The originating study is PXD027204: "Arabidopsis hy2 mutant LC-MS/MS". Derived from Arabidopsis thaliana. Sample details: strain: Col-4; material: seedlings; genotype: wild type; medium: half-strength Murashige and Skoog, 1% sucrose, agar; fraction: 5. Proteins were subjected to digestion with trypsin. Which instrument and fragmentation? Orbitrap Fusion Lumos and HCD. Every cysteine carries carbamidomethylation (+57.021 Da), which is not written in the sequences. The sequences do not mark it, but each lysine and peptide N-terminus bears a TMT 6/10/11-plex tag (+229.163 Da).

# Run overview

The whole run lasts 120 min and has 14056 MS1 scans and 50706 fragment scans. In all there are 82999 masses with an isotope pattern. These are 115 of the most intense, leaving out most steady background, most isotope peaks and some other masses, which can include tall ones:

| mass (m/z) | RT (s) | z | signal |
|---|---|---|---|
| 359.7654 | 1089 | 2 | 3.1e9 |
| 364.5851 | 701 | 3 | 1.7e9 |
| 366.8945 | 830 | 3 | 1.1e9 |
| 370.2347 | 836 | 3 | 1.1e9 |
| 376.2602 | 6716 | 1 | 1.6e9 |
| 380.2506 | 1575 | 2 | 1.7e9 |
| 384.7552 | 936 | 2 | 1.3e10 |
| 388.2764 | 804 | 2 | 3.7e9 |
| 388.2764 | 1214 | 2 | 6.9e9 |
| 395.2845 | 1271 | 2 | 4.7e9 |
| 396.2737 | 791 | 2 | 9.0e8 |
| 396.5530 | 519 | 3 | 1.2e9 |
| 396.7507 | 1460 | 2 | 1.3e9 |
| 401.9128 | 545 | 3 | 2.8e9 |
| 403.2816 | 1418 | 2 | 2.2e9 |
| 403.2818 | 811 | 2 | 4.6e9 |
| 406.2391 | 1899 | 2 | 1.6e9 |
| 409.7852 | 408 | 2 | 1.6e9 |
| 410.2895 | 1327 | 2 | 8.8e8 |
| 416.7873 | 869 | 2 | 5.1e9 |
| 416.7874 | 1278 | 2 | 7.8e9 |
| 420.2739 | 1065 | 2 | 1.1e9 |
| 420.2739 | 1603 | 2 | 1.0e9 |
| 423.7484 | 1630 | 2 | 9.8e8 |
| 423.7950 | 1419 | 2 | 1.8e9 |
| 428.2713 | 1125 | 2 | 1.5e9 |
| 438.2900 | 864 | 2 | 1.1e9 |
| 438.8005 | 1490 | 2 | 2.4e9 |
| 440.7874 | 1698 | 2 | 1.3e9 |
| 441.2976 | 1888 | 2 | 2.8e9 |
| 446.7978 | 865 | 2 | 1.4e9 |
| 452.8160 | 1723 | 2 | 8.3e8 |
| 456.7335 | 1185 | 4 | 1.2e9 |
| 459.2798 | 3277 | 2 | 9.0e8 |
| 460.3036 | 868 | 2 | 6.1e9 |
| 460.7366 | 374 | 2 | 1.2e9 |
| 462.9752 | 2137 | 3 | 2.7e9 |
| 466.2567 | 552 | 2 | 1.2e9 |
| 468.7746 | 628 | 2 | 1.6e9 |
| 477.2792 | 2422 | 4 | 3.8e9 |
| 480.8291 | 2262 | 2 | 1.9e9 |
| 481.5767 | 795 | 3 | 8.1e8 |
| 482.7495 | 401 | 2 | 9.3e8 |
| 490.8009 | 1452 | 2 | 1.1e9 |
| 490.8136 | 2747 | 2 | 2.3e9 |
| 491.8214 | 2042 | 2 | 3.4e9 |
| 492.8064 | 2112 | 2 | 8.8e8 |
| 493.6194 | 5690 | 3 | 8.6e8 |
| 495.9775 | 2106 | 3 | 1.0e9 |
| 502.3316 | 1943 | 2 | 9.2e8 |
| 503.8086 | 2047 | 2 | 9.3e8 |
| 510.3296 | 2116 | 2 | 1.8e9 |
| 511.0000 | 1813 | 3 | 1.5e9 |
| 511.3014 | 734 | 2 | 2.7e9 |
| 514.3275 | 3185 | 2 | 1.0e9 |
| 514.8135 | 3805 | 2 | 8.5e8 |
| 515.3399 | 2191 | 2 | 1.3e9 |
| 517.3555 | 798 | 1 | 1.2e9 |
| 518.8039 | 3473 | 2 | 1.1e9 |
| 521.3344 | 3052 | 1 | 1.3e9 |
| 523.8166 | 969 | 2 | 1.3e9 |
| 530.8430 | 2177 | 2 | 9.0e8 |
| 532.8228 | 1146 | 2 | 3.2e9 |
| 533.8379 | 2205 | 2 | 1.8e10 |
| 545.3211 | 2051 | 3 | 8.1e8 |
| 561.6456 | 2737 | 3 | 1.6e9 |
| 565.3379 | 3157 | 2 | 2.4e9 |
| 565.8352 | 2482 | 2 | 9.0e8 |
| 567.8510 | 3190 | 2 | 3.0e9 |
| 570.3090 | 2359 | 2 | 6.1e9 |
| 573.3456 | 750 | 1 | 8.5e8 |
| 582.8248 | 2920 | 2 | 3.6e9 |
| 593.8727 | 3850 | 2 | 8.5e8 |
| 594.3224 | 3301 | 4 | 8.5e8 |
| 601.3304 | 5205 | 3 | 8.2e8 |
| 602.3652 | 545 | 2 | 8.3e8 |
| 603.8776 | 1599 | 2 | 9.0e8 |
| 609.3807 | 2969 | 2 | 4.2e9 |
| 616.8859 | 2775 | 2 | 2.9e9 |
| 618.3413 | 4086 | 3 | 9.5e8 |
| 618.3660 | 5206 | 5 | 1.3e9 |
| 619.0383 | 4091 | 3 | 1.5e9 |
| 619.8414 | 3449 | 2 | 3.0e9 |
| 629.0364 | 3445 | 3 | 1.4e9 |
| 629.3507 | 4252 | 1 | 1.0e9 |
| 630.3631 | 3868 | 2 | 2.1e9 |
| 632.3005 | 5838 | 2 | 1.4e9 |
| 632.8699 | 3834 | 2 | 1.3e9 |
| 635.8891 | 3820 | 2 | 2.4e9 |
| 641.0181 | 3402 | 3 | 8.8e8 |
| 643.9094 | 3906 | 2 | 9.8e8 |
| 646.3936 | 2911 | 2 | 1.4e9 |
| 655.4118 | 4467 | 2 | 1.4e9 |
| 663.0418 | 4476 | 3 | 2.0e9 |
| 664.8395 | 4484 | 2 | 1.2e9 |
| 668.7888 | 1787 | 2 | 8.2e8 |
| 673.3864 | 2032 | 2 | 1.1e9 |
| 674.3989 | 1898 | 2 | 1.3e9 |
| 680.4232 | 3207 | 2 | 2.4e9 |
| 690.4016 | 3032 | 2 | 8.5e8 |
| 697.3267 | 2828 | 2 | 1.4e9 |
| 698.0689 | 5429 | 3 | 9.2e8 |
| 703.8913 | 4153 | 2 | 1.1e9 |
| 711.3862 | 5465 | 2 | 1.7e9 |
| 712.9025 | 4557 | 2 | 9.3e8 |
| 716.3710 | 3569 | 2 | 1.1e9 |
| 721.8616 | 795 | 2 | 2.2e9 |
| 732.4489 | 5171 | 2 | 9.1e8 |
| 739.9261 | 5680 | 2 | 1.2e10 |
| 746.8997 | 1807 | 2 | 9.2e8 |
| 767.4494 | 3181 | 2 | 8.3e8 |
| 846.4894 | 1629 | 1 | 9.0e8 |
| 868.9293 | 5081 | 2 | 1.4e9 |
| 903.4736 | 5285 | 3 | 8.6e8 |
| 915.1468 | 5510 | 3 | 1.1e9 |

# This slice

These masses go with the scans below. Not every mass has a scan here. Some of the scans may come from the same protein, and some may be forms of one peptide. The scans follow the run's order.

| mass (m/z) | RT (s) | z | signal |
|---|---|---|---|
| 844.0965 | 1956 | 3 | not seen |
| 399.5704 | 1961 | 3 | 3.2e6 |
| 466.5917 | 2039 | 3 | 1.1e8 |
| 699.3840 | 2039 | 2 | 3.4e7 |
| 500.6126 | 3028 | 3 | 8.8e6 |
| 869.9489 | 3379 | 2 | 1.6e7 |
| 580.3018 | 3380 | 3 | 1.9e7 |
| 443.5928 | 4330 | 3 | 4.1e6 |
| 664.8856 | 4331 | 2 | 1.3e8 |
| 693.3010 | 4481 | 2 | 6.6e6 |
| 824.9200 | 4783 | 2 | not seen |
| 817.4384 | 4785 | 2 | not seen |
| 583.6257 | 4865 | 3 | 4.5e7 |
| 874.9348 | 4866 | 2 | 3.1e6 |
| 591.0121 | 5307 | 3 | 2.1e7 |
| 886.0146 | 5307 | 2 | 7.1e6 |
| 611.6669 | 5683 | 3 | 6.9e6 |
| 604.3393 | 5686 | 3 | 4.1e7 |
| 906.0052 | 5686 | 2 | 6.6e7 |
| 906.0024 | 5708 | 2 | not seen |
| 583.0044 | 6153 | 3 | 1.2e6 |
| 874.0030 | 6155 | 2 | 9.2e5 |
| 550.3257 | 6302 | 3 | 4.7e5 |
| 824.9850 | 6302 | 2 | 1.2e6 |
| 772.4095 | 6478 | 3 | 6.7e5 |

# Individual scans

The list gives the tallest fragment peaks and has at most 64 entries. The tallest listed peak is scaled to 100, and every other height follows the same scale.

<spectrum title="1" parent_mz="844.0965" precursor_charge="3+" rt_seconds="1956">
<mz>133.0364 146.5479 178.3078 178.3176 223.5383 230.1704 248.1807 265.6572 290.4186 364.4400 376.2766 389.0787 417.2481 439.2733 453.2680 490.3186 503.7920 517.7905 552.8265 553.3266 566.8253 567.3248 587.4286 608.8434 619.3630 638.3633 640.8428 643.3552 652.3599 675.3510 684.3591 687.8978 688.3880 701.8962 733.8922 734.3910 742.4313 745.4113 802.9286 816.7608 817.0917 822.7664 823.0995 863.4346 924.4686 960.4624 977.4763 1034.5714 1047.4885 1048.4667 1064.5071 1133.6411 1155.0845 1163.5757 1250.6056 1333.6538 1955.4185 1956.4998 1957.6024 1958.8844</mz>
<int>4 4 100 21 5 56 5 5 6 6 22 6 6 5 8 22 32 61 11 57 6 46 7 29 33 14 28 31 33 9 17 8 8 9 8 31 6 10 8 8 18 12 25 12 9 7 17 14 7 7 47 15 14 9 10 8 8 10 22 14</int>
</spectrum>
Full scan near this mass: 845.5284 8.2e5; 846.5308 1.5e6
Candidate: KTGCEVM[Oxidation]SVSNEDENK
Confidence: secure
Protein: Presequence protease 1, chloroplastic/mitochondrial (PREP1, Q9LJL3)
Identified fragments: 376.28 y1; 490.32 y2; 619.36 y3; 734.39 y4; 863.43 y5; 977.48 y6; 1064.51 y7; 1163.58 y8; 1250.61 y9; 587.43 b1; 453.27 b4(2+); 1034.57 b5; 517.79 b5(2+); 1133.64 b6; 567.32 b6(2+); 640.84 b7(2+); 684.36 b8(2+); 733.89 b9(2+); 1047.49 y7-NH3; 1333.65 y10-CH4SO; 675.35 b8-H2O(2+); 822.77 parent-CH4SO(3+); 230.17 whole tag; 823.10 parent-CH4SO(3+) M+1

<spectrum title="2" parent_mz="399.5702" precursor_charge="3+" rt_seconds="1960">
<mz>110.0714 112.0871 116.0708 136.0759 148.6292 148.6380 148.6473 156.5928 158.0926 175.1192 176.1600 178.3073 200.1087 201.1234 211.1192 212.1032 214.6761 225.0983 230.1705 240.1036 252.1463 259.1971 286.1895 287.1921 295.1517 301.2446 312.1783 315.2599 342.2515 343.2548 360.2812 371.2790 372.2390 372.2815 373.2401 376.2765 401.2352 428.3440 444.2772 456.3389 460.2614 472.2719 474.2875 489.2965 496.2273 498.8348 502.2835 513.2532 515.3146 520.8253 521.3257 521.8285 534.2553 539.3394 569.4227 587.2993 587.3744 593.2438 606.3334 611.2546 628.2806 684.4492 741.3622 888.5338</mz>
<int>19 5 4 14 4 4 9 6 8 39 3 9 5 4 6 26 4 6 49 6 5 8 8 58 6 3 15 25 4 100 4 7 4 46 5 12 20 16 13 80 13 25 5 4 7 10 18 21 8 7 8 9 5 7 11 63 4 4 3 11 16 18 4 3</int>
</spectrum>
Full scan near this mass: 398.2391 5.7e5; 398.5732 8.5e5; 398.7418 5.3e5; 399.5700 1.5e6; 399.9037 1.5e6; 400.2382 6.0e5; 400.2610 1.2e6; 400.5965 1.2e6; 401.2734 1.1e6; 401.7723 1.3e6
Candidate: LILN[Deamidated]NSHR
Confidence: secure
Protein: Presequence protease 1, chloroplastic/mitochondrial (PREP1, Q9LJL3)
Identified fragments: 175.12 y1; 312.18 y2; 156.59 y2(2+); 200.11 y3(2+); 513.25 y4; 628.28 y5; 741.36 y6; 343.25 b1; 456.34 b2; 569.42 b3; 684.45 b4; 158.09 y1-NH3; 295.15 y2-NH3; 496.23 y4-NH3; 611.25 y5-NH3; 315.26 a1; 428.34 a2; 225.10 int. SH; 110.07 Imm-H; 112.09 Imm-R-NH3; 230.17 whole tag

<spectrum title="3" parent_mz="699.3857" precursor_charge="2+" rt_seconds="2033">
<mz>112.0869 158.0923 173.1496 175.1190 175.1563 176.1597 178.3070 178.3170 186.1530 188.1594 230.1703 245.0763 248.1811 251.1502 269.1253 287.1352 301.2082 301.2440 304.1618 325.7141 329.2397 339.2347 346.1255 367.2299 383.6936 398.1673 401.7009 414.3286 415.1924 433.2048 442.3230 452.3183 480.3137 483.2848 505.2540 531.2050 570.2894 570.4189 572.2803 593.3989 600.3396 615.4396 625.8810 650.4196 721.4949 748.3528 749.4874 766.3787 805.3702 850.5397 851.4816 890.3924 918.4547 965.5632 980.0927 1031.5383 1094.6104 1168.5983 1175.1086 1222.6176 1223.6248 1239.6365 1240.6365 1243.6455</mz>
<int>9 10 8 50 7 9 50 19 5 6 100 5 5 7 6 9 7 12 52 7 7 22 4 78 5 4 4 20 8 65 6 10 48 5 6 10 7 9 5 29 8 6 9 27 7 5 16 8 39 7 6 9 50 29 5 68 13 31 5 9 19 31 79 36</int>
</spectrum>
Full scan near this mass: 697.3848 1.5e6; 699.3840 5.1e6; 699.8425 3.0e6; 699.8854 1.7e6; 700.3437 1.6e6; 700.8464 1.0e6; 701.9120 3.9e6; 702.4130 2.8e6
Candidate: HLLGVTDEER
Confidence: secure
Protein: Presequence protease 1, chloroplastic/mitochondrial (PREP1, Q9LJL3)
Identified fragments: 175.12 y1; 304.16 y2; 433.20 y3; 748.35 y6; 805.37 y7; 918.45 y8; 1031.54 y9; 367.23 b1; 480.31 b2; 593.40 b3; 650.42 b4; 749.49 b5; 850.54 b6; 965.56 b7; 483.28 b7(2+); 1094.61 b8; 158.09 y1-NH3; 287.14 y2-NH3; 415.19 y3-H2O; 531.21 y4-NH3; 339.23 a1; 452.32 a2; 721.49 a5; 245.08 int. DE; 346.13 int. TDE; 112.09 Imm-R-NH3; 230.17 whole tag

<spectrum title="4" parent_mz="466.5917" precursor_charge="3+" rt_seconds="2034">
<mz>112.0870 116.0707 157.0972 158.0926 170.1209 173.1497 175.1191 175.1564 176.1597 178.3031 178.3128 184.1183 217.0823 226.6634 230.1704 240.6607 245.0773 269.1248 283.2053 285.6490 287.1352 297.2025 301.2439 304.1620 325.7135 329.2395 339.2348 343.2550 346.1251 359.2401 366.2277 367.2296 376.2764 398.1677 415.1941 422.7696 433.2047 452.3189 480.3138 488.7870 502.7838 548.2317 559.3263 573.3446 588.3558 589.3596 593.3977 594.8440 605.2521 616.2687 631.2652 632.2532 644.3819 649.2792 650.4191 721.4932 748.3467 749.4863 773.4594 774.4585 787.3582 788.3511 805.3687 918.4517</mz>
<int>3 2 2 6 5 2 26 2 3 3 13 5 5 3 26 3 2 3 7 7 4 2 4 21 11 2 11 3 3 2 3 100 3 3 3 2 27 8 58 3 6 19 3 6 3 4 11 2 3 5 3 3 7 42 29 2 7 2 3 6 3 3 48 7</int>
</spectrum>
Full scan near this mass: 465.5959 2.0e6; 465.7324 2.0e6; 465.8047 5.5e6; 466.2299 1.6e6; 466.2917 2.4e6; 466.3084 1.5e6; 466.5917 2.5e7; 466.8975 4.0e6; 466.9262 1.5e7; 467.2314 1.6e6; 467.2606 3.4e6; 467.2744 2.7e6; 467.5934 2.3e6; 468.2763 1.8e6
The same neutral mass as scan 3, at another charge and at about the same time. Recurring here: that scan's b4, b5, y1, y2, y3, y6, y7 and y8.
Candidate: HLLGVTDEER
Confidence: secure
Protein: Presequence protease 1, chloroplastic/mitochondrial (PREP1, Q9LJL3)
Identified fragments: 175.12 y1; 304.16 y2; 433.20 y3; 548.23 y4; 649.28 y5; 748.35 y6; 805.37 y7; 918.45 y8; 367.23 b1; 184.12 b1(2+); 480.31 b2; 240.66 b2(2+); 593.40 b3; 297.20 b3(2+); 650.42 b4; 325.71 b4(2+); 749.49 b5; 158.09 y1-NH3; 287.14 y2-NH3; 415.19 y3-H2O; 631.27 y5-H2O; 632.25 y5-NH3; 787.36 y7-H2O; 339.23 a1; 452.32 a2; 721.49 a5; 157.10 int. GV; 217.08 int. TD; 245.08 int. DE; 346.13 int. TDE; 112.09 Imm-R-NH3; 230.17 whole tag

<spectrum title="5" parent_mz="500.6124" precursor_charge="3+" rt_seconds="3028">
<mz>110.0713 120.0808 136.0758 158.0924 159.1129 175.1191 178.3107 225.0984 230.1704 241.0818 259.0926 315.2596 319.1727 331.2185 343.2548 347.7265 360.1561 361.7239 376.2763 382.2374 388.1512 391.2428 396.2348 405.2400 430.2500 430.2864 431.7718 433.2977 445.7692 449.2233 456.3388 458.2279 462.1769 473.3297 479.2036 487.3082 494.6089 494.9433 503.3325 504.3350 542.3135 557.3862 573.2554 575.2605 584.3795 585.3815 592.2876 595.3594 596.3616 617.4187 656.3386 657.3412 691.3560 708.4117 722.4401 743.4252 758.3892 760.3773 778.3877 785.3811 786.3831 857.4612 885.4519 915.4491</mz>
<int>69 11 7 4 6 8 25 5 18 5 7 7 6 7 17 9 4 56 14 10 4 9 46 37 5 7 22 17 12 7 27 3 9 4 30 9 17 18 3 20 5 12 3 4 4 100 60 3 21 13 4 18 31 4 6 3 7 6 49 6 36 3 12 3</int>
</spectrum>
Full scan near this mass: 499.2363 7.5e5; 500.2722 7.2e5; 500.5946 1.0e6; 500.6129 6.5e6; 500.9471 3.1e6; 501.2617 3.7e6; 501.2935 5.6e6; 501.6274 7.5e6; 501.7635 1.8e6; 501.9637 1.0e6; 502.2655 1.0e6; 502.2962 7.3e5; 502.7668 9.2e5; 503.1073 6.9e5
Candidate: ILEHSVLCGSR
Confidence: secure
Protein: Presequence protease 1, chloroplastic/mitochondrial (PREP1, Q9LJL3) (or a close relative)
Identified fragments: 175.12 y1; 319.17 y3; 479.20 y4; 592.29 y5; 691.36 y6; 778.39 y7; 915.45 y8; 458.23 y8(2+); 343.25 b1; 456.34 b2; 585.38 b3; 722.44 b4; 361.72 b4(2+); 405.24 b5(2+); 158.09 y1-NH3; 462.18 y4-NH3; 575.26 y5-NH3; 760.38 y7-H2O; 449.22 y8-H2O(2+); 396.23 b5-H2O(2+); 445.77 b6-H2O(2+); 315.26 a1; 557.39 a3; 494.61 parent-H2O(3+); 225.10 int. HS; 110.07 Imm-H; 230.17 whole tag; 494.94 parent-H2O(3+) M+1

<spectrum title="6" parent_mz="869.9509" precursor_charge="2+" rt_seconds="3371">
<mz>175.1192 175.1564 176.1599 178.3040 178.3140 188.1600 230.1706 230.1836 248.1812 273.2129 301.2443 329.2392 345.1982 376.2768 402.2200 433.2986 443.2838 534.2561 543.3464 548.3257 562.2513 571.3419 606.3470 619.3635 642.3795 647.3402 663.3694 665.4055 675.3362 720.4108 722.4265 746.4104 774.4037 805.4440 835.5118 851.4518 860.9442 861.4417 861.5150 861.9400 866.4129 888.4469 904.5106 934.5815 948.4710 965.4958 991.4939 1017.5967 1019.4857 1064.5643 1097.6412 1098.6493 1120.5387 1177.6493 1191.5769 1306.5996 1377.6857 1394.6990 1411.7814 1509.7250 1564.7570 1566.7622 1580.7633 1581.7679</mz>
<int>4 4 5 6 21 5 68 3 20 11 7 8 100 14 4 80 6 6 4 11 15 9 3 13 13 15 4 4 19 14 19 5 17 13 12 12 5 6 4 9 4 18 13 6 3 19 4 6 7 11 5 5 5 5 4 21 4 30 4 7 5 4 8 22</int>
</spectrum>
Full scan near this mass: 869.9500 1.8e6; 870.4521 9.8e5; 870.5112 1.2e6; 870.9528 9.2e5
Candidate: N[Deamidated]GCIVNMTADGK
Confidence: secure
Protein: Presequence protease 1, chloroplastic/mitochondrial (PREP1, Q9LJL3) (or a close relative)
Identified fragments: 376.28 y1; 433.30 y2; 548.33 y3; 619.36 y4; 720.41 y5; 851.45 y6; 965.50 y7; 1064.56 y8; 1177.65 y9; 1394.70 y11; 345.20 b1; 402.22 b2; 562.25 b3; 675.34 b4; 774.40 b5; 888.45 b6; 1019.49 b7; 1120.54 b8; 1191.58 b9; 1306.60 b10; 948.47 y7-NH3; 1377.69 y11-NH3; 534.26 a3; 647.34 a4; 746.41 a5; 991.49 a7; 860.94 parent-H2O(2+); 861.44 parent-NH3(2+); 230.17 whole tag; 861.94 parent-NH3(2+) M+1

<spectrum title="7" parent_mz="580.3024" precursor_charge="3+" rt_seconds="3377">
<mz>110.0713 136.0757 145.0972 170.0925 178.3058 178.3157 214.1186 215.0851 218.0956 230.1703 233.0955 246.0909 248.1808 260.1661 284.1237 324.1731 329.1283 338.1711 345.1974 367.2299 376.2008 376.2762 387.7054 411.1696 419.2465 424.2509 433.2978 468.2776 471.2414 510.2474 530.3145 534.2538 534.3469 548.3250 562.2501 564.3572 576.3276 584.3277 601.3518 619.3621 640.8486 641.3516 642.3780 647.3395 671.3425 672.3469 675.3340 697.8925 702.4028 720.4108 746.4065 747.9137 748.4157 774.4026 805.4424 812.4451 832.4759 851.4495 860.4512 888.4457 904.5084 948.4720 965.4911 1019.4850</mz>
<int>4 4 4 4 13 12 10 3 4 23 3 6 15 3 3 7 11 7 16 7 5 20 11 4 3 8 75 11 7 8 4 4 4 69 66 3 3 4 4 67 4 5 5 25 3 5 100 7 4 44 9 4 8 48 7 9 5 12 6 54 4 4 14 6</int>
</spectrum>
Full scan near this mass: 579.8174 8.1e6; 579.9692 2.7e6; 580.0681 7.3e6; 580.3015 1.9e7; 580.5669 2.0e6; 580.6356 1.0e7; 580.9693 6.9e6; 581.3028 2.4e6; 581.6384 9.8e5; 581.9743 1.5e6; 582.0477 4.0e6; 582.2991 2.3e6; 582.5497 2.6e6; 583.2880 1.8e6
The same neutral mass as scan 6, at another charge and at about the same time. The peaks in common include scan 6's b7, y1, y2, y3, y4, y5, y6 and y7.
Candidate: N[Deamidated]GCIVNMTADGK
Confidence: secure
Protein: Presequence protease 1, chloroplastic/mitochondrial (PREP1, Q9LJL3) (or a close relative)
Identified fragments: 376.28 y1; 433.30 y2; 548.33 y3; 619.36 y4; 720.41 y5; 851.45 y6; 965.49 y7; 345.20 b1; 562.25 b3; 675.33 b4; 774.40 b5; 888.45 b6; 1019.49 b7; 530.31 y3-H2O; 601.35 y4-H2O; 702.40 y5-H2O; 948.47 y7-NH3; 534.25 a3; 647.34 a4; 746.41 a5; 860.45 a6; 214.12 int. VN; 215.09 int. MT-H2O; 218.10 int. NM-CO; 233.10 int. MT; 246.09 int. NM; 230.17 whole tag

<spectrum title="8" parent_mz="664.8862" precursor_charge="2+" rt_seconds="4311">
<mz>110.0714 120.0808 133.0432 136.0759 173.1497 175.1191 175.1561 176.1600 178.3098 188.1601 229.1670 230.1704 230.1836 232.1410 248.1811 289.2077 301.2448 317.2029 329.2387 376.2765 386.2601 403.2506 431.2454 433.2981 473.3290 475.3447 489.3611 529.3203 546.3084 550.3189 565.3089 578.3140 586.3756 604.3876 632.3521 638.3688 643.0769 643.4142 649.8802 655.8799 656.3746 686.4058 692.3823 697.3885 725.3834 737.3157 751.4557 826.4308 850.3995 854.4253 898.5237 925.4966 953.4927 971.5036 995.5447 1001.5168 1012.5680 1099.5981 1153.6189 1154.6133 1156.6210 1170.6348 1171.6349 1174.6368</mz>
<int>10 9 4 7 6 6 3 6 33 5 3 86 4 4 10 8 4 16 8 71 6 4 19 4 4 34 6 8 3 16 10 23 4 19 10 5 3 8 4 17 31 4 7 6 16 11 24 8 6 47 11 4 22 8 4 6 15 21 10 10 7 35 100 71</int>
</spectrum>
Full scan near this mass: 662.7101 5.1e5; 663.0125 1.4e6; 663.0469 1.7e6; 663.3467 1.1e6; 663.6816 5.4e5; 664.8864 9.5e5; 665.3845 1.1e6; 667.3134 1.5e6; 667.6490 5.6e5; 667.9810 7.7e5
Candidate: SNFFEVK
Confidence: secure
Protein: Presequence protease 1, chloroplastic/mitochondrial (PREP1, Q9LJL3) (or a close relative)
Identified fragments: 376.28 y1; 475.34 y2; 604.39 y3; 751.46 y4; 898.52 y5; 1012.57 y6; 317.20 b1; 431.25 b2; 578.31 b3; 725.38 b4; 854.43 b5; 953.49 b6; 586.38 y3-H2O; 995.54 y6-NH3; 289.21 a1; 403.25 a2; 550.32 a3; 697.39 a4; 826.43 a5; 925.50 a6; 655.88 parent-H2O(2+); 656.37 parent-NH3(2+); 120.08 Imm-F; 230.17 whole tag

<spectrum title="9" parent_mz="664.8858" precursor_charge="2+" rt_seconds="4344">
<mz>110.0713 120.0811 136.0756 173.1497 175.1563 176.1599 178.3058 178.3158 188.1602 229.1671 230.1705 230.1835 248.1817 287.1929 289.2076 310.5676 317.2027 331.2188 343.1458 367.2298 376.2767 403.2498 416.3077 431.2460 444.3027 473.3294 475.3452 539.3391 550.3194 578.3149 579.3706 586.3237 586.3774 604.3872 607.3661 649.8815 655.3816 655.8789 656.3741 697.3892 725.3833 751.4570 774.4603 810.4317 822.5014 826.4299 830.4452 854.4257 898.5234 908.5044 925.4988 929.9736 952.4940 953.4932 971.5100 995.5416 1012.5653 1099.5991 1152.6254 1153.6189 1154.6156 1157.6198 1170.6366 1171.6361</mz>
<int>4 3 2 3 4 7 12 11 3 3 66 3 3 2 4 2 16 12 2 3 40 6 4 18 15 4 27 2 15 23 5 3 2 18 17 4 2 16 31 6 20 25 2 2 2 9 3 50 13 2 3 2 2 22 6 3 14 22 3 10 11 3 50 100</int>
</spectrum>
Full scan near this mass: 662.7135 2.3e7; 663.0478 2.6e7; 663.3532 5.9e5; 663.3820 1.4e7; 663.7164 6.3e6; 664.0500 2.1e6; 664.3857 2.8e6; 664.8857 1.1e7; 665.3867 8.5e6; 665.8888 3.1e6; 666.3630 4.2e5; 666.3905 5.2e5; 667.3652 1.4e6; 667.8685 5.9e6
Same precursor as scan 8. Recurring here: scan 8's b5, b6, y1, y2, y3, y4, y5 and y6.
Candidate: SNFFEVK
Confidence: secure
Protein: Presequence protease 1, chloroplastic/mitochondrial (PREP1, Q9LJL3) (or a close relative)
Identified fragments: 376.28 y1; 475.35 y2; 604.39 y3; 751.46 y4; 898.52 y5; 1012.57 y6; 317.20 b1; 431.25 b2; 578.31 b3; 725.38 b4; 854.43 b5; 953.49 b6; 586.38 y3-H2O; 367.23 y4-H2O(2+); 995.54 y6-NH3; 289.21 a1; 403.25 a2; 550.32 a3; 697.39 a4; 826.43 a5; 925.50 a6; 655.88 parent-H2O(2+); 656.37 parent-NH3(2+); 120.08 Imm-F; 230.17 whole tag

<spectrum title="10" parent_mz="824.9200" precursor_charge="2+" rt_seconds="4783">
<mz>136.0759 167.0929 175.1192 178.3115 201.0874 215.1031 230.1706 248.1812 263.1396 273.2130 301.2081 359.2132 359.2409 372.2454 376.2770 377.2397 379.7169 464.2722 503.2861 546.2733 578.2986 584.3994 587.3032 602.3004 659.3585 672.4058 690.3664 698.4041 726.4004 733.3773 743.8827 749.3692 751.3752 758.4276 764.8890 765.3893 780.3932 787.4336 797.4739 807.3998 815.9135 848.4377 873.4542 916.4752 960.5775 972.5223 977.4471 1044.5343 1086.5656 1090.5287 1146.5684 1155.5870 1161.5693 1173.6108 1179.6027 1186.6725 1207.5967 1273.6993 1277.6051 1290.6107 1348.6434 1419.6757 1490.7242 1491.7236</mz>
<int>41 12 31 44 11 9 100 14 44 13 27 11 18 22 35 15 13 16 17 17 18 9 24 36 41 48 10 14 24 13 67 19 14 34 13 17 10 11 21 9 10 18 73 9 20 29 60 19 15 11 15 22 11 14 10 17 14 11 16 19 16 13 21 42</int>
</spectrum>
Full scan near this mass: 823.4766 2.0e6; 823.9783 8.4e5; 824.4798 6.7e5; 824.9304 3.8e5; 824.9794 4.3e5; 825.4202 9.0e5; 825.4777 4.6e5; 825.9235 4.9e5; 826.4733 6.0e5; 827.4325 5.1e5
Candidate: AAMTEEDLAELAR
Confidence: probable
Protein: Presequence protease 1, chloroplastic/mitochondrial (PREP1, Q9LJL3)
Identified fragments: 175.12 y1; 359.24 y3; 672.41 y6; 787.43 y7; 916.48 y8; 1146.57 y10; 1277.61 y11; 1348.64 y12; 301.21 b1; 372.25 b2; 503.29 b3; 733.38 b5; 977.45 b7; 1090.53 b8; 1161.57 b9; 1290.61 b10; 273.21 a1; 815.91 parent-H2O(2+); 230.17 whole tag

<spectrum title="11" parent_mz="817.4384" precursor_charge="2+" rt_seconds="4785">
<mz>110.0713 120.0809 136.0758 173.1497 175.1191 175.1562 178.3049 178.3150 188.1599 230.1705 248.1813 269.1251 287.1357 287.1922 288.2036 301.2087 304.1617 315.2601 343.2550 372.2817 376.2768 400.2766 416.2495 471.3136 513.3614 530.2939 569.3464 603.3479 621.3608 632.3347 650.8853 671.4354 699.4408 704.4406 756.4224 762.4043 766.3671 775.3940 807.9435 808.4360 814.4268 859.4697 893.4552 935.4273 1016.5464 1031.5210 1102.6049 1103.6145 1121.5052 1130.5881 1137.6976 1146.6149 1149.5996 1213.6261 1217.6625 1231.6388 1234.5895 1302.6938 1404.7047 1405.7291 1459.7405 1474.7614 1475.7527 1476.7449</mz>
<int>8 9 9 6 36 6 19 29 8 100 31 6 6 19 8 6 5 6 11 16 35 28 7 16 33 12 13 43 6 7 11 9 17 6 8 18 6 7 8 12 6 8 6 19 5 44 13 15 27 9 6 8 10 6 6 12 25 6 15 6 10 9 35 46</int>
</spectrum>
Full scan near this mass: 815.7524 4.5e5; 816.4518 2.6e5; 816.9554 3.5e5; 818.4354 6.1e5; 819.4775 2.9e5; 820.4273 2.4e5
Candidate: GILWCGDVTVER
Confidence: probable
Protein: Senescence/dehydration-associated protein At3g51250 (At3g51250, Q9SD22)
Identified fragments: 175.12 y1; 304.16 y2; 603.35 y5; 775.39 y7; 935.43 y8; 1121.51 y9; 1234.59 y10; 287.19 b1; 400.28 b2; 513.36 b3; 699.44 b4; 859.47 b5; 1031.52 b7; 1130.59 b8; 1231.64 b9; 1459.74 b11; 287.14 y2-NH3; 1213.63 b9-H2O; 372.28 a2; 808.44 parent-H2O(2+); 230.17 whole tag

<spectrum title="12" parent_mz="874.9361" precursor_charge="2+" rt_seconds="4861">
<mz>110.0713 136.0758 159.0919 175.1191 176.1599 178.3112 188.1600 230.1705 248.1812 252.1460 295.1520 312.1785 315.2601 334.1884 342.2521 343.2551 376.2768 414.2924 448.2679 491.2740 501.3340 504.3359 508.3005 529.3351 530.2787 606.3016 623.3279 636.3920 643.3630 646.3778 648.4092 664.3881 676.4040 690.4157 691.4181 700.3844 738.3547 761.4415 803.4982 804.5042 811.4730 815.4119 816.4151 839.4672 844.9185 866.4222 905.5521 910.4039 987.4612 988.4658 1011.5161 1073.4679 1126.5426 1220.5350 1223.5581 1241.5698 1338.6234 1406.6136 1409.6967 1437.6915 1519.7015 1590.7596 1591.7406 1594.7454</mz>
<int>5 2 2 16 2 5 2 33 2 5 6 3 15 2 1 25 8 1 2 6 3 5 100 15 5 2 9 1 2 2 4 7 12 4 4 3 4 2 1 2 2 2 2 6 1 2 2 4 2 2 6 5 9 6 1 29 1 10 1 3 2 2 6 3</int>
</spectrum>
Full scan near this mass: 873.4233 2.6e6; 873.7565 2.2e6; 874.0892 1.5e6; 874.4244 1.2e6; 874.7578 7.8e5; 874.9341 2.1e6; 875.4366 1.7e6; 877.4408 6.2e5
Candidate: IWFYGDDDPVHR
Confidence: secure
Protein: Presequence protease 1, chloroplastic/mitochondrial (PREP1, Q9LJL3) (or a close relative)
Identified fragments: 175.12 y1; 312.18 y2; 508.30 y4; 623.33 y5; 738.35 y6; 910.40 y8; 1073.47 y9; 1220.54 y10; 1406.61 y11; 343.26 b1; 529.34 b2; 676.40 b3; 839.47 b4; 1011.52 b6; 1126.54 b7; 1241.57 b8; 1338.62 b9; 1437.69 b10; 295.15 y2-NH3; 491.27 y4-NH3; 606.30 y5-NH3; 1223.56 b8-H2O; 315.26 a1; 648.41 a3; 811.47 a4; 1409.70 a10; 866.42 parent-NH3(2+); 334.19 int. PVH; 110.07 Imm-H; 136.08 Imm-Y; 159.09 Imm-W; 230.17 whole tag

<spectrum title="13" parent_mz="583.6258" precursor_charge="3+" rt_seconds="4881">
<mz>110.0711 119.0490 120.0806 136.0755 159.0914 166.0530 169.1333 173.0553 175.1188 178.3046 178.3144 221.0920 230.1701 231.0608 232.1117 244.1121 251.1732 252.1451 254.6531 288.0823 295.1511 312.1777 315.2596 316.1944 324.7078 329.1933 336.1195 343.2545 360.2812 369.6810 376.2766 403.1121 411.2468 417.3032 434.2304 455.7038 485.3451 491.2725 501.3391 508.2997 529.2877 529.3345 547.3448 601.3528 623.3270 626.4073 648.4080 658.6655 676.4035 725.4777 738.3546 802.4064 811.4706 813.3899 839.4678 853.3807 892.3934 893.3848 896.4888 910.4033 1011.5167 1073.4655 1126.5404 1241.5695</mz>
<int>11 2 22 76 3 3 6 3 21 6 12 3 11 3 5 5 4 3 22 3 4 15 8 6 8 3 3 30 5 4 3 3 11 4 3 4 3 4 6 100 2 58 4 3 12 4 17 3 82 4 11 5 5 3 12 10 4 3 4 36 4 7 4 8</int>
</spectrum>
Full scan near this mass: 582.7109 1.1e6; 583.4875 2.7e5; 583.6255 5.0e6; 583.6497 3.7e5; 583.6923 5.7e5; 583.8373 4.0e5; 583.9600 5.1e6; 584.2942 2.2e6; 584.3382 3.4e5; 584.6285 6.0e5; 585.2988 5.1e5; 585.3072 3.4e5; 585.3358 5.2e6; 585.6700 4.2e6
The same neutral mass as scan 12, at another charge and at about the same time. The peaks in common include that scan's b8, y1, y2, y4, y5, y6, y8 and y9.
Candidate: IWFYGDDDPVHR
Confidence: secure
Protein: Presequence protease 1, chloroplastic/mitochondrial (PREP1, Q9LJL3) (or a close relative)
Identified fragments: 175.12 y1; 312.18 y2; 411.25 y3; 508.30 y4; 254.65 y4(2+); 623.33 y5; 738.35 y6; 369.68 y6(2+); 853.38 y7; 910.40 y8; 455.70 y8(2+); 1073.47 y9; 343.25 b1; 529.33 b2; 676.40 b3; 839.47 b4; 896.49 b5; 1011.52 b6; 1126.54 b7; 1241.57 b8; 295.15 y2-NH3; 491.27 y4-NH3; 892.39 y8-H2O; 315.26 a1; 501.34 a2; 648.41 a3; 811.47 a4; 173.06 int. GD; 221.09 int. YG; 231.06 int. DD; 288.08 int. GDD; 336.12 int. YGD; 403.11 int. GDDD; 110.07 Imm-H; 120.08 Imm-F; 136.08 Imm-Y; 159.09 Imm-W; 230.17 whole tag

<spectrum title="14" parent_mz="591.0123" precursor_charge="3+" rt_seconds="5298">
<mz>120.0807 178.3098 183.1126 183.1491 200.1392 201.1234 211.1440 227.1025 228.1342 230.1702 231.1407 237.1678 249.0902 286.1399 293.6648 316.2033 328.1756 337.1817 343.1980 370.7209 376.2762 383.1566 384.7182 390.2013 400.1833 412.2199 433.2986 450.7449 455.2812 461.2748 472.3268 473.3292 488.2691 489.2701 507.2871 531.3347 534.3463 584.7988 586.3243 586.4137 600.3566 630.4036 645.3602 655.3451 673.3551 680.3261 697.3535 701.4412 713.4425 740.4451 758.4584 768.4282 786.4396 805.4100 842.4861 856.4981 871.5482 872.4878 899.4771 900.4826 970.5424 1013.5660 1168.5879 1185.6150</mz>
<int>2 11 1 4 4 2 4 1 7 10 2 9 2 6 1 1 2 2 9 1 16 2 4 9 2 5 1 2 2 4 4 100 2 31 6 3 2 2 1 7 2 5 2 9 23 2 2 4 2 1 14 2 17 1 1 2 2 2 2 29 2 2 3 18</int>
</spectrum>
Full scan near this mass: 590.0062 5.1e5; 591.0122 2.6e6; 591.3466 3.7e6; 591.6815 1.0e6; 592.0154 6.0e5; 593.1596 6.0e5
Candidate: CVPSLNLGDIPK
Confidence: secure
Protein: Presequence protease 1, chloroplastic/mitochondrial (PREP1, Q9LJL3)
Identified fragments: 376.28 y1; 473.33 y2; 237.17 y2(2+); 586.41 y3; 701.44 y4; 758.46 y5; 871.55 y6; 390.20 b1; 489.27 b2; 586.32 b3; 673.36 b4; 786.44 b5; 900.48 b6; 1013.57 b7; 1185.62 b9; 740.45 y5-H2O; 655.35 b4-H2O; 768.43 b5-H2O; 1168.59 b9-NH3; 461.27 a2; 645.36 a4; 872.49 a6; 183.11 int. SL-H2O; 183.15 int. IP-CO; 200.14 int. LN-CO; 201.12 int. SL; 211.14 int. IP; 228.13 int. LN; 286.14 int. LGD; 400.18 int. NLGD; 412.22 int. PSLN; 230.17 whole tag

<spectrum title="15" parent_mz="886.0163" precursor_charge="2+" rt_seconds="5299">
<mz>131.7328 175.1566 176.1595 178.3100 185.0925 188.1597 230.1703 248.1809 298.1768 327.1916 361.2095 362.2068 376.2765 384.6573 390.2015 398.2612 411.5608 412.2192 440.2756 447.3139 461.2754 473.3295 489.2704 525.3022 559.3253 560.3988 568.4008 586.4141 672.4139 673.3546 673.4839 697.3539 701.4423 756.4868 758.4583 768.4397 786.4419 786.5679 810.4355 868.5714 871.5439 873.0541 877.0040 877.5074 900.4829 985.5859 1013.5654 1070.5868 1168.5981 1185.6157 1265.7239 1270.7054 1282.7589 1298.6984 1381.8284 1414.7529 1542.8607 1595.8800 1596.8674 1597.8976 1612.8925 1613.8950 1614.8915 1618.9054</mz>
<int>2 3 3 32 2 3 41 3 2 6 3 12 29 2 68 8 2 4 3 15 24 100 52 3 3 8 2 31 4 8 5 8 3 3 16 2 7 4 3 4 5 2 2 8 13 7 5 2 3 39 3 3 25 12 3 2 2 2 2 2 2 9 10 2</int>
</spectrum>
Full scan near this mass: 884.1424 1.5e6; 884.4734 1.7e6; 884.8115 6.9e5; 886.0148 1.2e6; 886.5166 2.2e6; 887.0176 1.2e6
The same neutral mass as scan 14, at another charge and at about the same time. The peaks in common include that scan's b7, b9, y1, y2, y3, y4, y5 and y6.
Candidate: CVPSLNLGDIPK
Confidence: secure
Protein: Presequence protease 1, chloroplastic/mitochondrial (PREP1, Q9LJL3)
Identified fragments: 376.28 y1; 473.33 y2; 586.41 y3; 701.44 y4; 758.46 y5; 871.54 y6; 985.59 y7; 1282.76 y10; 1381.83 y11; 390.20 b1; 489.27 b2; 673.35 b4; 786.44 b5; 900.48 b6; 1013.57 b7; 1070.59 b8; 1185.62 b9; 1298.70 b10; 568.40 y3-H2O; 1265.72 y10-NH3; 1168.60 b9-NH3; 362.21 a1; 461.28 a2; 1270.71 a10; 877.00 parent-H2O(2+); 877.51 parent-NH3(2+); 185.09 int. PS; 298.18 int. PSL; 412.22 int. PSLN; 525.30 int. PSLNL; 230.17 whole tag

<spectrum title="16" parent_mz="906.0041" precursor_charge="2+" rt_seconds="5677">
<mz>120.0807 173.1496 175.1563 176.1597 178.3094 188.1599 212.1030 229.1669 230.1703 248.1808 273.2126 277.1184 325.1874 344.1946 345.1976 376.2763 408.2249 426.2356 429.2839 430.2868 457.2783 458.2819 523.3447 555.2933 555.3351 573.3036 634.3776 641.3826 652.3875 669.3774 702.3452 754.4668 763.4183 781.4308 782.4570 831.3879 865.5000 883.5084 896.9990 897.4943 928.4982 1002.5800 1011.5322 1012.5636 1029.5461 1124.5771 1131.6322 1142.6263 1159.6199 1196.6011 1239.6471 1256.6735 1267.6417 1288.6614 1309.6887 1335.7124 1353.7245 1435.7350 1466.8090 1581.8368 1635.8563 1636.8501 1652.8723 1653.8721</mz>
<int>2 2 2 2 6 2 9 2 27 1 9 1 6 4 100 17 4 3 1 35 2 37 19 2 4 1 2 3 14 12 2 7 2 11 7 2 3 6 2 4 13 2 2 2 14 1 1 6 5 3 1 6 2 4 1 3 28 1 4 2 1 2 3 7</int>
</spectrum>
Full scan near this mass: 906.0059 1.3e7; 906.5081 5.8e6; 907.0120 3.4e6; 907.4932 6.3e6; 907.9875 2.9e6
Candidate: DIPNLTFEEFK
Confidence: secure
Protein: Presequence protease 1, chloroplastic/mitochondrial (PREP1, Q9LJL3)
Identified fragments: 376.28 y1; 523.34 y2; 652.39 y3; 781.43 y4; 928.50 y5; 1029.55 y6; 1142.63 y7; 1256.67 y8; 1353.72 y9; 1466.81 y10; 345.20 b1; 458.28 b2; 555.34 b3; 669.38 b4; 782.46 b5; 883.51 b6; 1159.62 b8; 1288.66 b9; 1435.74 b10; 634.38 y3-H2O; 763.42 y4-H2O; 1011.53 y6-H2O; 1239.65 y8-NH3; 1335.71 y9-H2O; 865.50 b6-H2O; 1012.56 b7-H2O; 430.29 a2; 641.38 a4; 754.47 a5; 1131.63 a8; 897.00 parent-H2O(2+); 897.49 parent-NH3(2+); 212.10 int. PN; 277.12 int. FE; 325.19 int. IPN; 426.24 int. PNLT; 573.30 int. PNLTF; 702.35 int. PNLTFE; 120.08 Imm-F; 230.17 whole tag

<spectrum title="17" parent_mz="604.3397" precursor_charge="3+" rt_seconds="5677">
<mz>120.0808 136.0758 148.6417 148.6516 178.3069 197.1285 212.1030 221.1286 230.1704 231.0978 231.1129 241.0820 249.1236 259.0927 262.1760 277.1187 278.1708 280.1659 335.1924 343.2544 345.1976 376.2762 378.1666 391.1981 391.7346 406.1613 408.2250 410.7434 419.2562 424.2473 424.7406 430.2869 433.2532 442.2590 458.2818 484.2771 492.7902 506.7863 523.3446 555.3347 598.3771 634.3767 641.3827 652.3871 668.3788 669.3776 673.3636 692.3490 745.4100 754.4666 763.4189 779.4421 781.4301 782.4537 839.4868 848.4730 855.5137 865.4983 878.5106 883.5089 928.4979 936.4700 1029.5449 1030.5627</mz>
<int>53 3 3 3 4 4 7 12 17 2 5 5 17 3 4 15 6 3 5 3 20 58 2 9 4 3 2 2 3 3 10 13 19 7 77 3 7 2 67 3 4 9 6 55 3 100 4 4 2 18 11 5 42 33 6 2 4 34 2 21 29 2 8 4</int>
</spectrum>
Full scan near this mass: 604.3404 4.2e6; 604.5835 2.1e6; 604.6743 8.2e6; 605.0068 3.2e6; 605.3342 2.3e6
The same neutral mass as scan 16, in a different charge state and at about the same time. Shared peaks include that scan's b4, b6, y1, y2, y3, y4, y5 and y6.
Candidate: DIPNLTFEEFK
Confidence: secure
Protein: Presequence protease 1, chloroplastic/mitochondrial (PREP1, Q9LJL3)
Identified fragments: 376.28 y1; 523.34 y2; 262.18 y2(2+); 652.39 y3; 781.43 y4; 928.50 y5; 1029.54 y6; 345.20 b1; 458.28 b2; 555.33 b3; 669.38 b4; 883.51 b6; 634.38 y3-H2O; 763.42 y4-H2O; 865.50 b6-H2O; 430.29 a2; 641.38 a4; 855.51 a6; 212.10 int. PN; 221.13 int. TF-CO; 231.10 int. EE-CO; 231.11 int. TF-H2O; 241.08 int. EE-H2O; 249.12 int. TF; 259.09 int. EE; 277.12 int. FE; 378.17 int. TFE; 406.16 int. FEE; 120.08 Imm-F; 230.17 whole tag
Further peaks fit a co-eluting peptide: IM[Oxidation]SDPFVGSLTFVR, charge 3, m/z 605.33; its peaks: 692.35 b4; 779.44 y7; 878.51 y8; 936.47 b6

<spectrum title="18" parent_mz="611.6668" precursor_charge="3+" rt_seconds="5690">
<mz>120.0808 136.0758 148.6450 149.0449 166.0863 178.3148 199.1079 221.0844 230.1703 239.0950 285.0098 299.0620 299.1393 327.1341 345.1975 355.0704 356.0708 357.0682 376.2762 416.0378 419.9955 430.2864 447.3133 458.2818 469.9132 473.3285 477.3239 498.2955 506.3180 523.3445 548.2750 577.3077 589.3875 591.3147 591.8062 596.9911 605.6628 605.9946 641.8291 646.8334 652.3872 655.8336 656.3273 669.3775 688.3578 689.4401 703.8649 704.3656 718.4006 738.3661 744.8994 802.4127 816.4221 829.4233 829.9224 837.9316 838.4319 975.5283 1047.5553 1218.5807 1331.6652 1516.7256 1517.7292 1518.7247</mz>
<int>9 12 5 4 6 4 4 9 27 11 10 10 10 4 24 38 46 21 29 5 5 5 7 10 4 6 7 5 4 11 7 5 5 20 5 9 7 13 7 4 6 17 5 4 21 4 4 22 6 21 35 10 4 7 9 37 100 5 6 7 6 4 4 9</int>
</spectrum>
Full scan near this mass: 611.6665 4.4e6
Compared with scan 17, this peptide measures about 21.98 Da heavier. Recurring here: that scan's b1, b2, b4, y1, y2 and y3.
Candidate: DIPNLTFEEFK + a sodium ion in place of a proton (+21.982 Da) (site open)
Confidence: probable
Protein: Presequence protease 1, chloroplastic/mitochondrial (PREP1, Q9LJL3)
Identified fragments: 376.28 y1; 523.34 y2; 652.39 y3; 688.36 y9(2+); 744.90 y10(2+); 345.20 b1; 458.28 b2; 669.38 b4; 506.32 y2-NH3; 430.29 a2; 605.66 parent-H2O(3+); 605.99 parent-NH3(3+); 120.08 Imm-F; 230.17 whole tag

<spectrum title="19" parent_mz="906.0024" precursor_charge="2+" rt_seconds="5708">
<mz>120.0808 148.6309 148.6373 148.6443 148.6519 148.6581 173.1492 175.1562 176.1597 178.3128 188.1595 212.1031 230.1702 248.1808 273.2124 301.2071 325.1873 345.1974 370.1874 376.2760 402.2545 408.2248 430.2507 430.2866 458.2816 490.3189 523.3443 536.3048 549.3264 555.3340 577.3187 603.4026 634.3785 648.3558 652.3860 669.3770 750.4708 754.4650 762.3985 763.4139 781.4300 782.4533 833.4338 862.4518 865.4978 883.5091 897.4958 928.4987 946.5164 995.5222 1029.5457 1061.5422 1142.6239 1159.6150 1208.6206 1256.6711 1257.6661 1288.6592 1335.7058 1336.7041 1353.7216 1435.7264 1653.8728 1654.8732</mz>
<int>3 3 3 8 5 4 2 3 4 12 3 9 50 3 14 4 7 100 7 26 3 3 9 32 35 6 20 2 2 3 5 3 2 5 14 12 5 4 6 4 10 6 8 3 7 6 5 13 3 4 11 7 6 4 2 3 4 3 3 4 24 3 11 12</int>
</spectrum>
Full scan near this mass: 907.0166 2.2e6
Same precursor as scan 16. Recurring here: scan 16's y2, y3, y4, y5, y6, y7, y8 and y9.
Candidate: DIPNLTFEEFK
Confidence: secure
Protein: Presequence protease 1, chloroplastic/mitochondrial (PREP1, Q9LJL3)
Identified fragments: 376.28 y1; 523.34 y2; 652.39 y3; 781.43 y4; 928.50 y5; 1029.55 y6; 1142.62 y7; 1256.67 y8; 1353.72 y9; 345.20 b1; 458.28 b2; 555.33 b3; 669.38 b4; 883.51 b6; 1159.62 b8; 1288.66 b9; 1435.73 b10; 634.38 y3-H2O; 763.41 y4-H2O; 1335.71 y9-H2O; 1336.70 y9-NH3; 865.50 b6-H2O; 430.29 a2; 897.50 parent-NH3(2+); 212.10 int. PN; 325.19 int. IPN; 120.08 Imm-F; 230.17 whole tag; 1257.67 y8 M+1

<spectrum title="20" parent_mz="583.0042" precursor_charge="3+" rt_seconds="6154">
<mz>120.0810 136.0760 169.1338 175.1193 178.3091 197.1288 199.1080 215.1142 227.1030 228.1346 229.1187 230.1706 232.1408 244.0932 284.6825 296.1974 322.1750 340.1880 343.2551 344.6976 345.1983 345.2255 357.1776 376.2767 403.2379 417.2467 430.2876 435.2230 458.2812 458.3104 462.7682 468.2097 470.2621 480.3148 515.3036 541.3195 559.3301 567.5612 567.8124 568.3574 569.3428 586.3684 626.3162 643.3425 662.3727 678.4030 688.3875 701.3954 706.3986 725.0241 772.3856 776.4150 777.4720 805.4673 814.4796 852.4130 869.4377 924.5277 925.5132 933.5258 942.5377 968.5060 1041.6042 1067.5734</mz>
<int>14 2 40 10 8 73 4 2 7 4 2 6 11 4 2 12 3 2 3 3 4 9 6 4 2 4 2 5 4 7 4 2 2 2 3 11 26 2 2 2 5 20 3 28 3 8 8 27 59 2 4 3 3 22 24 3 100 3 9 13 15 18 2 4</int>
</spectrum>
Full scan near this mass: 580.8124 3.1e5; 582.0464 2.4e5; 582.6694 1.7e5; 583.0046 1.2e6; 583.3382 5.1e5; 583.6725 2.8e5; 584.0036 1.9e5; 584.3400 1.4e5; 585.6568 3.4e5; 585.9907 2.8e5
Candidate: DLTFVQLN[Deamidated]QLIGR
Confidence: secure
Protein: Presequence protease 1, chloroplastic/mitochondrial (PREP1, Q9LJL3) (or a close relative)
Identified fragments: 175.12 y1; 232.14 y2; 345.23 y3; 458.31 y4; 586.37 y5; 701.40 y6; 814.48 y7; 942.54 y8; 1041.60 y9; 345.20 b1; 458.28 b2; 559.33 b3; 706.40 b4; 805.47 b5; 933.53 b6; 215.11 y2-NH3; 569.34 y5-NH3; 925.51 y8-NH3; 541.32 b3-H2O; 688.39 b4-H2O; 430.29 a2; 678.40 a4; 777.47 a5; 228.13 int. VQ; 229.12 int. LN[Deamidated]; 244.09 int. N[Deamidated]Q; 357.18 int. QLN[Deamidated]; 470.26 int. LN[Deamidated]QL; 120.08 Imm-F; 230.17 whole tag

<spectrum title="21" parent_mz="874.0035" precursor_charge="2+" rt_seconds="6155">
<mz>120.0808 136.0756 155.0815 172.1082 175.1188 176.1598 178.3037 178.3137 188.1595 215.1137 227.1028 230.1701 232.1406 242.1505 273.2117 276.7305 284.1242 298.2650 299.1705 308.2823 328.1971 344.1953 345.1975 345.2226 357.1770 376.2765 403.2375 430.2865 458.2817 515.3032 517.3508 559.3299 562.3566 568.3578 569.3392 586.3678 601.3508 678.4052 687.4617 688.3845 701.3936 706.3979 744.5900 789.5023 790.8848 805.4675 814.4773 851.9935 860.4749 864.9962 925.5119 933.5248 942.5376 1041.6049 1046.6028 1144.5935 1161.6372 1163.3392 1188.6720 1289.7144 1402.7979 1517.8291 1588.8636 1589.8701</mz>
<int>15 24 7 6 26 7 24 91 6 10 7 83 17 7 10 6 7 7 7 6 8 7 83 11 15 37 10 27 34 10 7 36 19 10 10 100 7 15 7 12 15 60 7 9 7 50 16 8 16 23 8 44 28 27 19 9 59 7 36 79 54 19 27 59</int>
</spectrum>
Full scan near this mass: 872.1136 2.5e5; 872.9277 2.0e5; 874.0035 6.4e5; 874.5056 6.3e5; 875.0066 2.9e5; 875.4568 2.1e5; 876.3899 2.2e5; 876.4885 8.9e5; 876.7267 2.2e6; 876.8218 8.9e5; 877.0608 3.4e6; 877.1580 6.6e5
Same neutral mass as scan 20, in a different charge state and at about the same time. The peaks in common include that scan's y1, y2, y3, y5, y6, y7, y8 and y9.
Candidate: DLTFVQLN[Deamidated]QLIGR
Confidence: secure
Protein: Presequence protease 1, chloroplastic/mitochondrial (PREP1, Q9LJL3) (or a close relative)
Identified fragments: 175.12 y1; 232.14 y2; 345.22 y3; 586.37 y5; 701.39 y6; 814.48 y7; 942.54 y8; 1041.60 y9; 1188.67 y10; 345.20 b1; 458.28 b2; 559.33 b3; 706.40 b4; 805.47 b5; 933.52 b6; 1046.60 b7; 1161.64 b8; 215.11 y2-NH3; 328.20 y3-NH3; 569.34 y5-NH3; 925.51 y8-NH3; 688.38 b4-H2O; 430.29 a2; 678.41 a4; 865.00 parent-H2O(2+); 242.15 int. QL; 357.18 int. QLN[Deamidated]; 120.08 Imm-F; 230.17 whole tag

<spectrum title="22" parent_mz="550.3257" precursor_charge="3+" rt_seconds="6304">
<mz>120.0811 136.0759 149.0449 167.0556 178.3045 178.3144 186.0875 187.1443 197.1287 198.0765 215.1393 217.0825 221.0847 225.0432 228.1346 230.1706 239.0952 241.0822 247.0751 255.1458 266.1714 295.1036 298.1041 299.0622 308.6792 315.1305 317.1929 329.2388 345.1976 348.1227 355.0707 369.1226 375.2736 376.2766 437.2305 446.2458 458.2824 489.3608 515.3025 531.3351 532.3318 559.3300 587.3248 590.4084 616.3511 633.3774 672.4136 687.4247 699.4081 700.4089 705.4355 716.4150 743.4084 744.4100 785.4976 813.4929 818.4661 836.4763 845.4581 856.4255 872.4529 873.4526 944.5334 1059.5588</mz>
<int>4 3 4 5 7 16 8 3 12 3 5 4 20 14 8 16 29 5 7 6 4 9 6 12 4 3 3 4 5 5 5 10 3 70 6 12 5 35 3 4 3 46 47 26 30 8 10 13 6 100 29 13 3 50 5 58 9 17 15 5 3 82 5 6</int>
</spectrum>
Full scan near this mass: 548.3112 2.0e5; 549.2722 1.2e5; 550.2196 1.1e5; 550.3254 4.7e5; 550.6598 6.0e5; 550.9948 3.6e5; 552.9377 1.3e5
Candidate: VEELIMDTLK
Confidence: secure
Protein: Presequence protease 1, chloroplastic/mitochondrial (PREP1, Q9LJL3)
Identified fragments: 376.28 y1; 489.36 y2; 590.41 y3; 705.44 y4; 836.48 y5; 329.24 b1; 458.28 b2; 587.32 b3; 700.41 b4; 813.49 b5; 944.53 b6; 1059.56 b7; 687.42 y4-H2O; 818.47 y5-H2O; 559.33 a3; 672.41 a4; 785.50 a5; 187.14 int. TL-CO; 197.13 int. TL-H2O; 215.14 int. TL; 217.08 int. DT; 247.08 int. MD; 348.12 int. MDT; 230.17 whole tag

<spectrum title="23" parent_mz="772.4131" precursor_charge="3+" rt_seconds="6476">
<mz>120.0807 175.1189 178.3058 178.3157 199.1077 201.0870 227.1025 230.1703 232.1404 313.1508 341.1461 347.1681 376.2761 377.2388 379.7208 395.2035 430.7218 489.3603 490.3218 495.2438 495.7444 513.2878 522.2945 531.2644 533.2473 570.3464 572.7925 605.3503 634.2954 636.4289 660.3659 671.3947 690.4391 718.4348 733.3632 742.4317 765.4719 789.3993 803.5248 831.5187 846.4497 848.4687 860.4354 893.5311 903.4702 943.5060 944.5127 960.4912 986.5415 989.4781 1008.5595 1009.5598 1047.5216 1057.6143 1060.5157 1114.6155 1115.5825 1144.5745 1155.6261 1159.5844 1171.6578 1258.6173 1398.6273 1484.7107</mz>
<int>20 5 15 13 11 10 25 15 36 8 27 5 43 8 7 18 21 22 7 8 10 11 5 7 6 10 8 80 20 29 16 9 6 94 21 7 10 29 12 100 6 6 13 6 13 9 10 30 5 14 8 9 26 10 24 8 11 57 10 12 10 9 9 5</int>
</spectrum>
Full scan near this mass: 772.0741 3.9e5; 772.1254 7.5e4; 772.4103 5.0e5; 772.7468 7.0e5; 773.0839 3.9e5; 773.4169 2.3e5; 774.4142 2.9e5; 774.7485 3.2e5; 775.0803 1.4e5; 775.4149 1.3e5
Candidate: FLDLLPENPSGGLVTWDGR
Confidence: secure
Protein: Presequence protease 1, chloroplastic/mitochondrial (PREP1, Q9LJL3)
Identified fragments: 175.12 y1; 232.14 y2; 347.17 y3; 533.25 y4; 634.30 y5; 733.36 y6; 846.45 y7; 903.47 y8; 960.49 y9; 1047.52 y10; 1144.57 y11; 572.79 y11(2+); 1258.62 y12; 1484.71 y14; 377.24 b1; 490.32 b2; 605.35 b3; 718.43 b4; 831.52 b5; 1057.61 b7; 1171.66 b8; 690.44 a4; 803.52 a5; 199.11 int. PE-CO; 227.10 int. PE; 341.15 int. PEN; 120.08 Imm-F; 230.17 whole tag
Further peaks fit a co-eluting peptide: APDFEAEAVFDQEFIK, charge 3, m/z 772.07; its peaks: 376.28 y1; 489.36 y2; 513.29 b3; 636.43 y3; 765.47 y4; 789.40 b5; 860.44 b6; 893.53 y5; 989.48 b7; 1008.56 y6; 1060.52 b8; 1155.63 y7; 1159.58 b9

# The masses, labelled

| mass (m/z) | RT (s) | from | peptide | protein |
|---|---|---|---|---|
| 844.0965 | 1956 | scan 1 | KTGCEVM[Oxidation]SVSNEDENK | PREP1 |
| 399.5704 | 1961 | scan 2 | LILN[Deamidated]NSHR | PREP1 |
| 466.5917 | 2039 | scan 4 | HLLGVTDEER | PREP1 |
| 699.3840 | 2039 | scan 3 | HLLGVTDEER | PREP1 |
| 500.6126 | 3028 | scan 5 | ILEHSVLCGSR | PREP1 (or a close relative) |
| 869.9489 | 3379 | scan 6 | N[Deamidated]GCIVNMTADGK | PREP1 (or a close relative) |
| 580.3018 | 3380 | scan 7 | N[Deamidated]GCIVNMTADGK | PREP1 (or a close relative) |
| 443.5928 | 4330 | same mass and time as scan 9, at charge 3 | SNFFEVK | PREP1 (or a close relative) |
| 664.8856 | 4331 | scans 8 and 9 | SNFFEVK | PREP1 (or a close relative) |
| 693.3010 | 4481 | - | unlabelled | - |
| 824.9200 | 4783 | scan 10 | AAMTEEDLAELAR | PREP1 |
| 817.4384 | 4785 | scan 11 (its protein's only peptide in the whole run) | GILWCGDVTVER | At3g51250 (rests on one peptide) |
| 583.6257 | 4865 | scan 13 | IWFYGDDDPVHR | PREP1 (or a close relative) |
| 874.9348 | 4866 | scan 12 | IWFYGDDDPVHR | PREP1 (or a close relative) |
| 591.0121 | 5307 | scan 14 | CVPSLNLGDIPK | PREP1 |
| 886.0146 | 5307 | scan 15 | CVPSLNLGDIPK | PREP1 |
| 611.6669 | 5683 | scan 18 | DIPNLTFEEFK plus a sodium ion in place of a proton (+21.982 Da), site not determined | PREP1 |
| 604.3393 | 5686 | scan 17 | DIPNLTFEEFK | PREP1 |
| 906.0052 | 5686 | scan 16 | DIPNLTFEEFK | PREP1 |
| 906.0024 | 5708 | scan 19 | DIPNLTFEEFK | PREP1 |
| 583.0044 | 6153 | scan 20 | DLTFVQLN[Deamidated]QLIGR | PREP1 (or a close relative) |
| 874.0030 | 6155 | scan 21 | DLTFVQLN[Deamidated]QLIGR | PREP1 (or a close relative) |
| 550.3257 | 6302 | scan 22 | VEELIMDTLK | PREP1 |
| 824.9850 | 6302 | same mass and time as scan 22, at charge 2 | VEELIMDTLK | PREP1 |
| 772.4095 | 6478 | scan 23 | FLDLLPENPSGGLVTWDGR | PREP1 |

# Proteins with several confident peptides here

- Scans 1, 2, 3, 4, 5, 6, 7, 8, 9, 10, 12, 13, 14, 15, 16, 17, 18, 19, 20, 21, 22 and 23: 13 peptides of Presequence protease 1, chloroplastic/mitochondrial (PREP1, Q9LJL3). These scans cover residues 129-144, 163-173, 298-308, 322-333, 461-470, 554-561, 589-601, 621-632, 693-705, 841-852, 864-882, 1014-1023 and 1071-1077 of its 1080 residues. 5 of the peptides could also come from a close relative.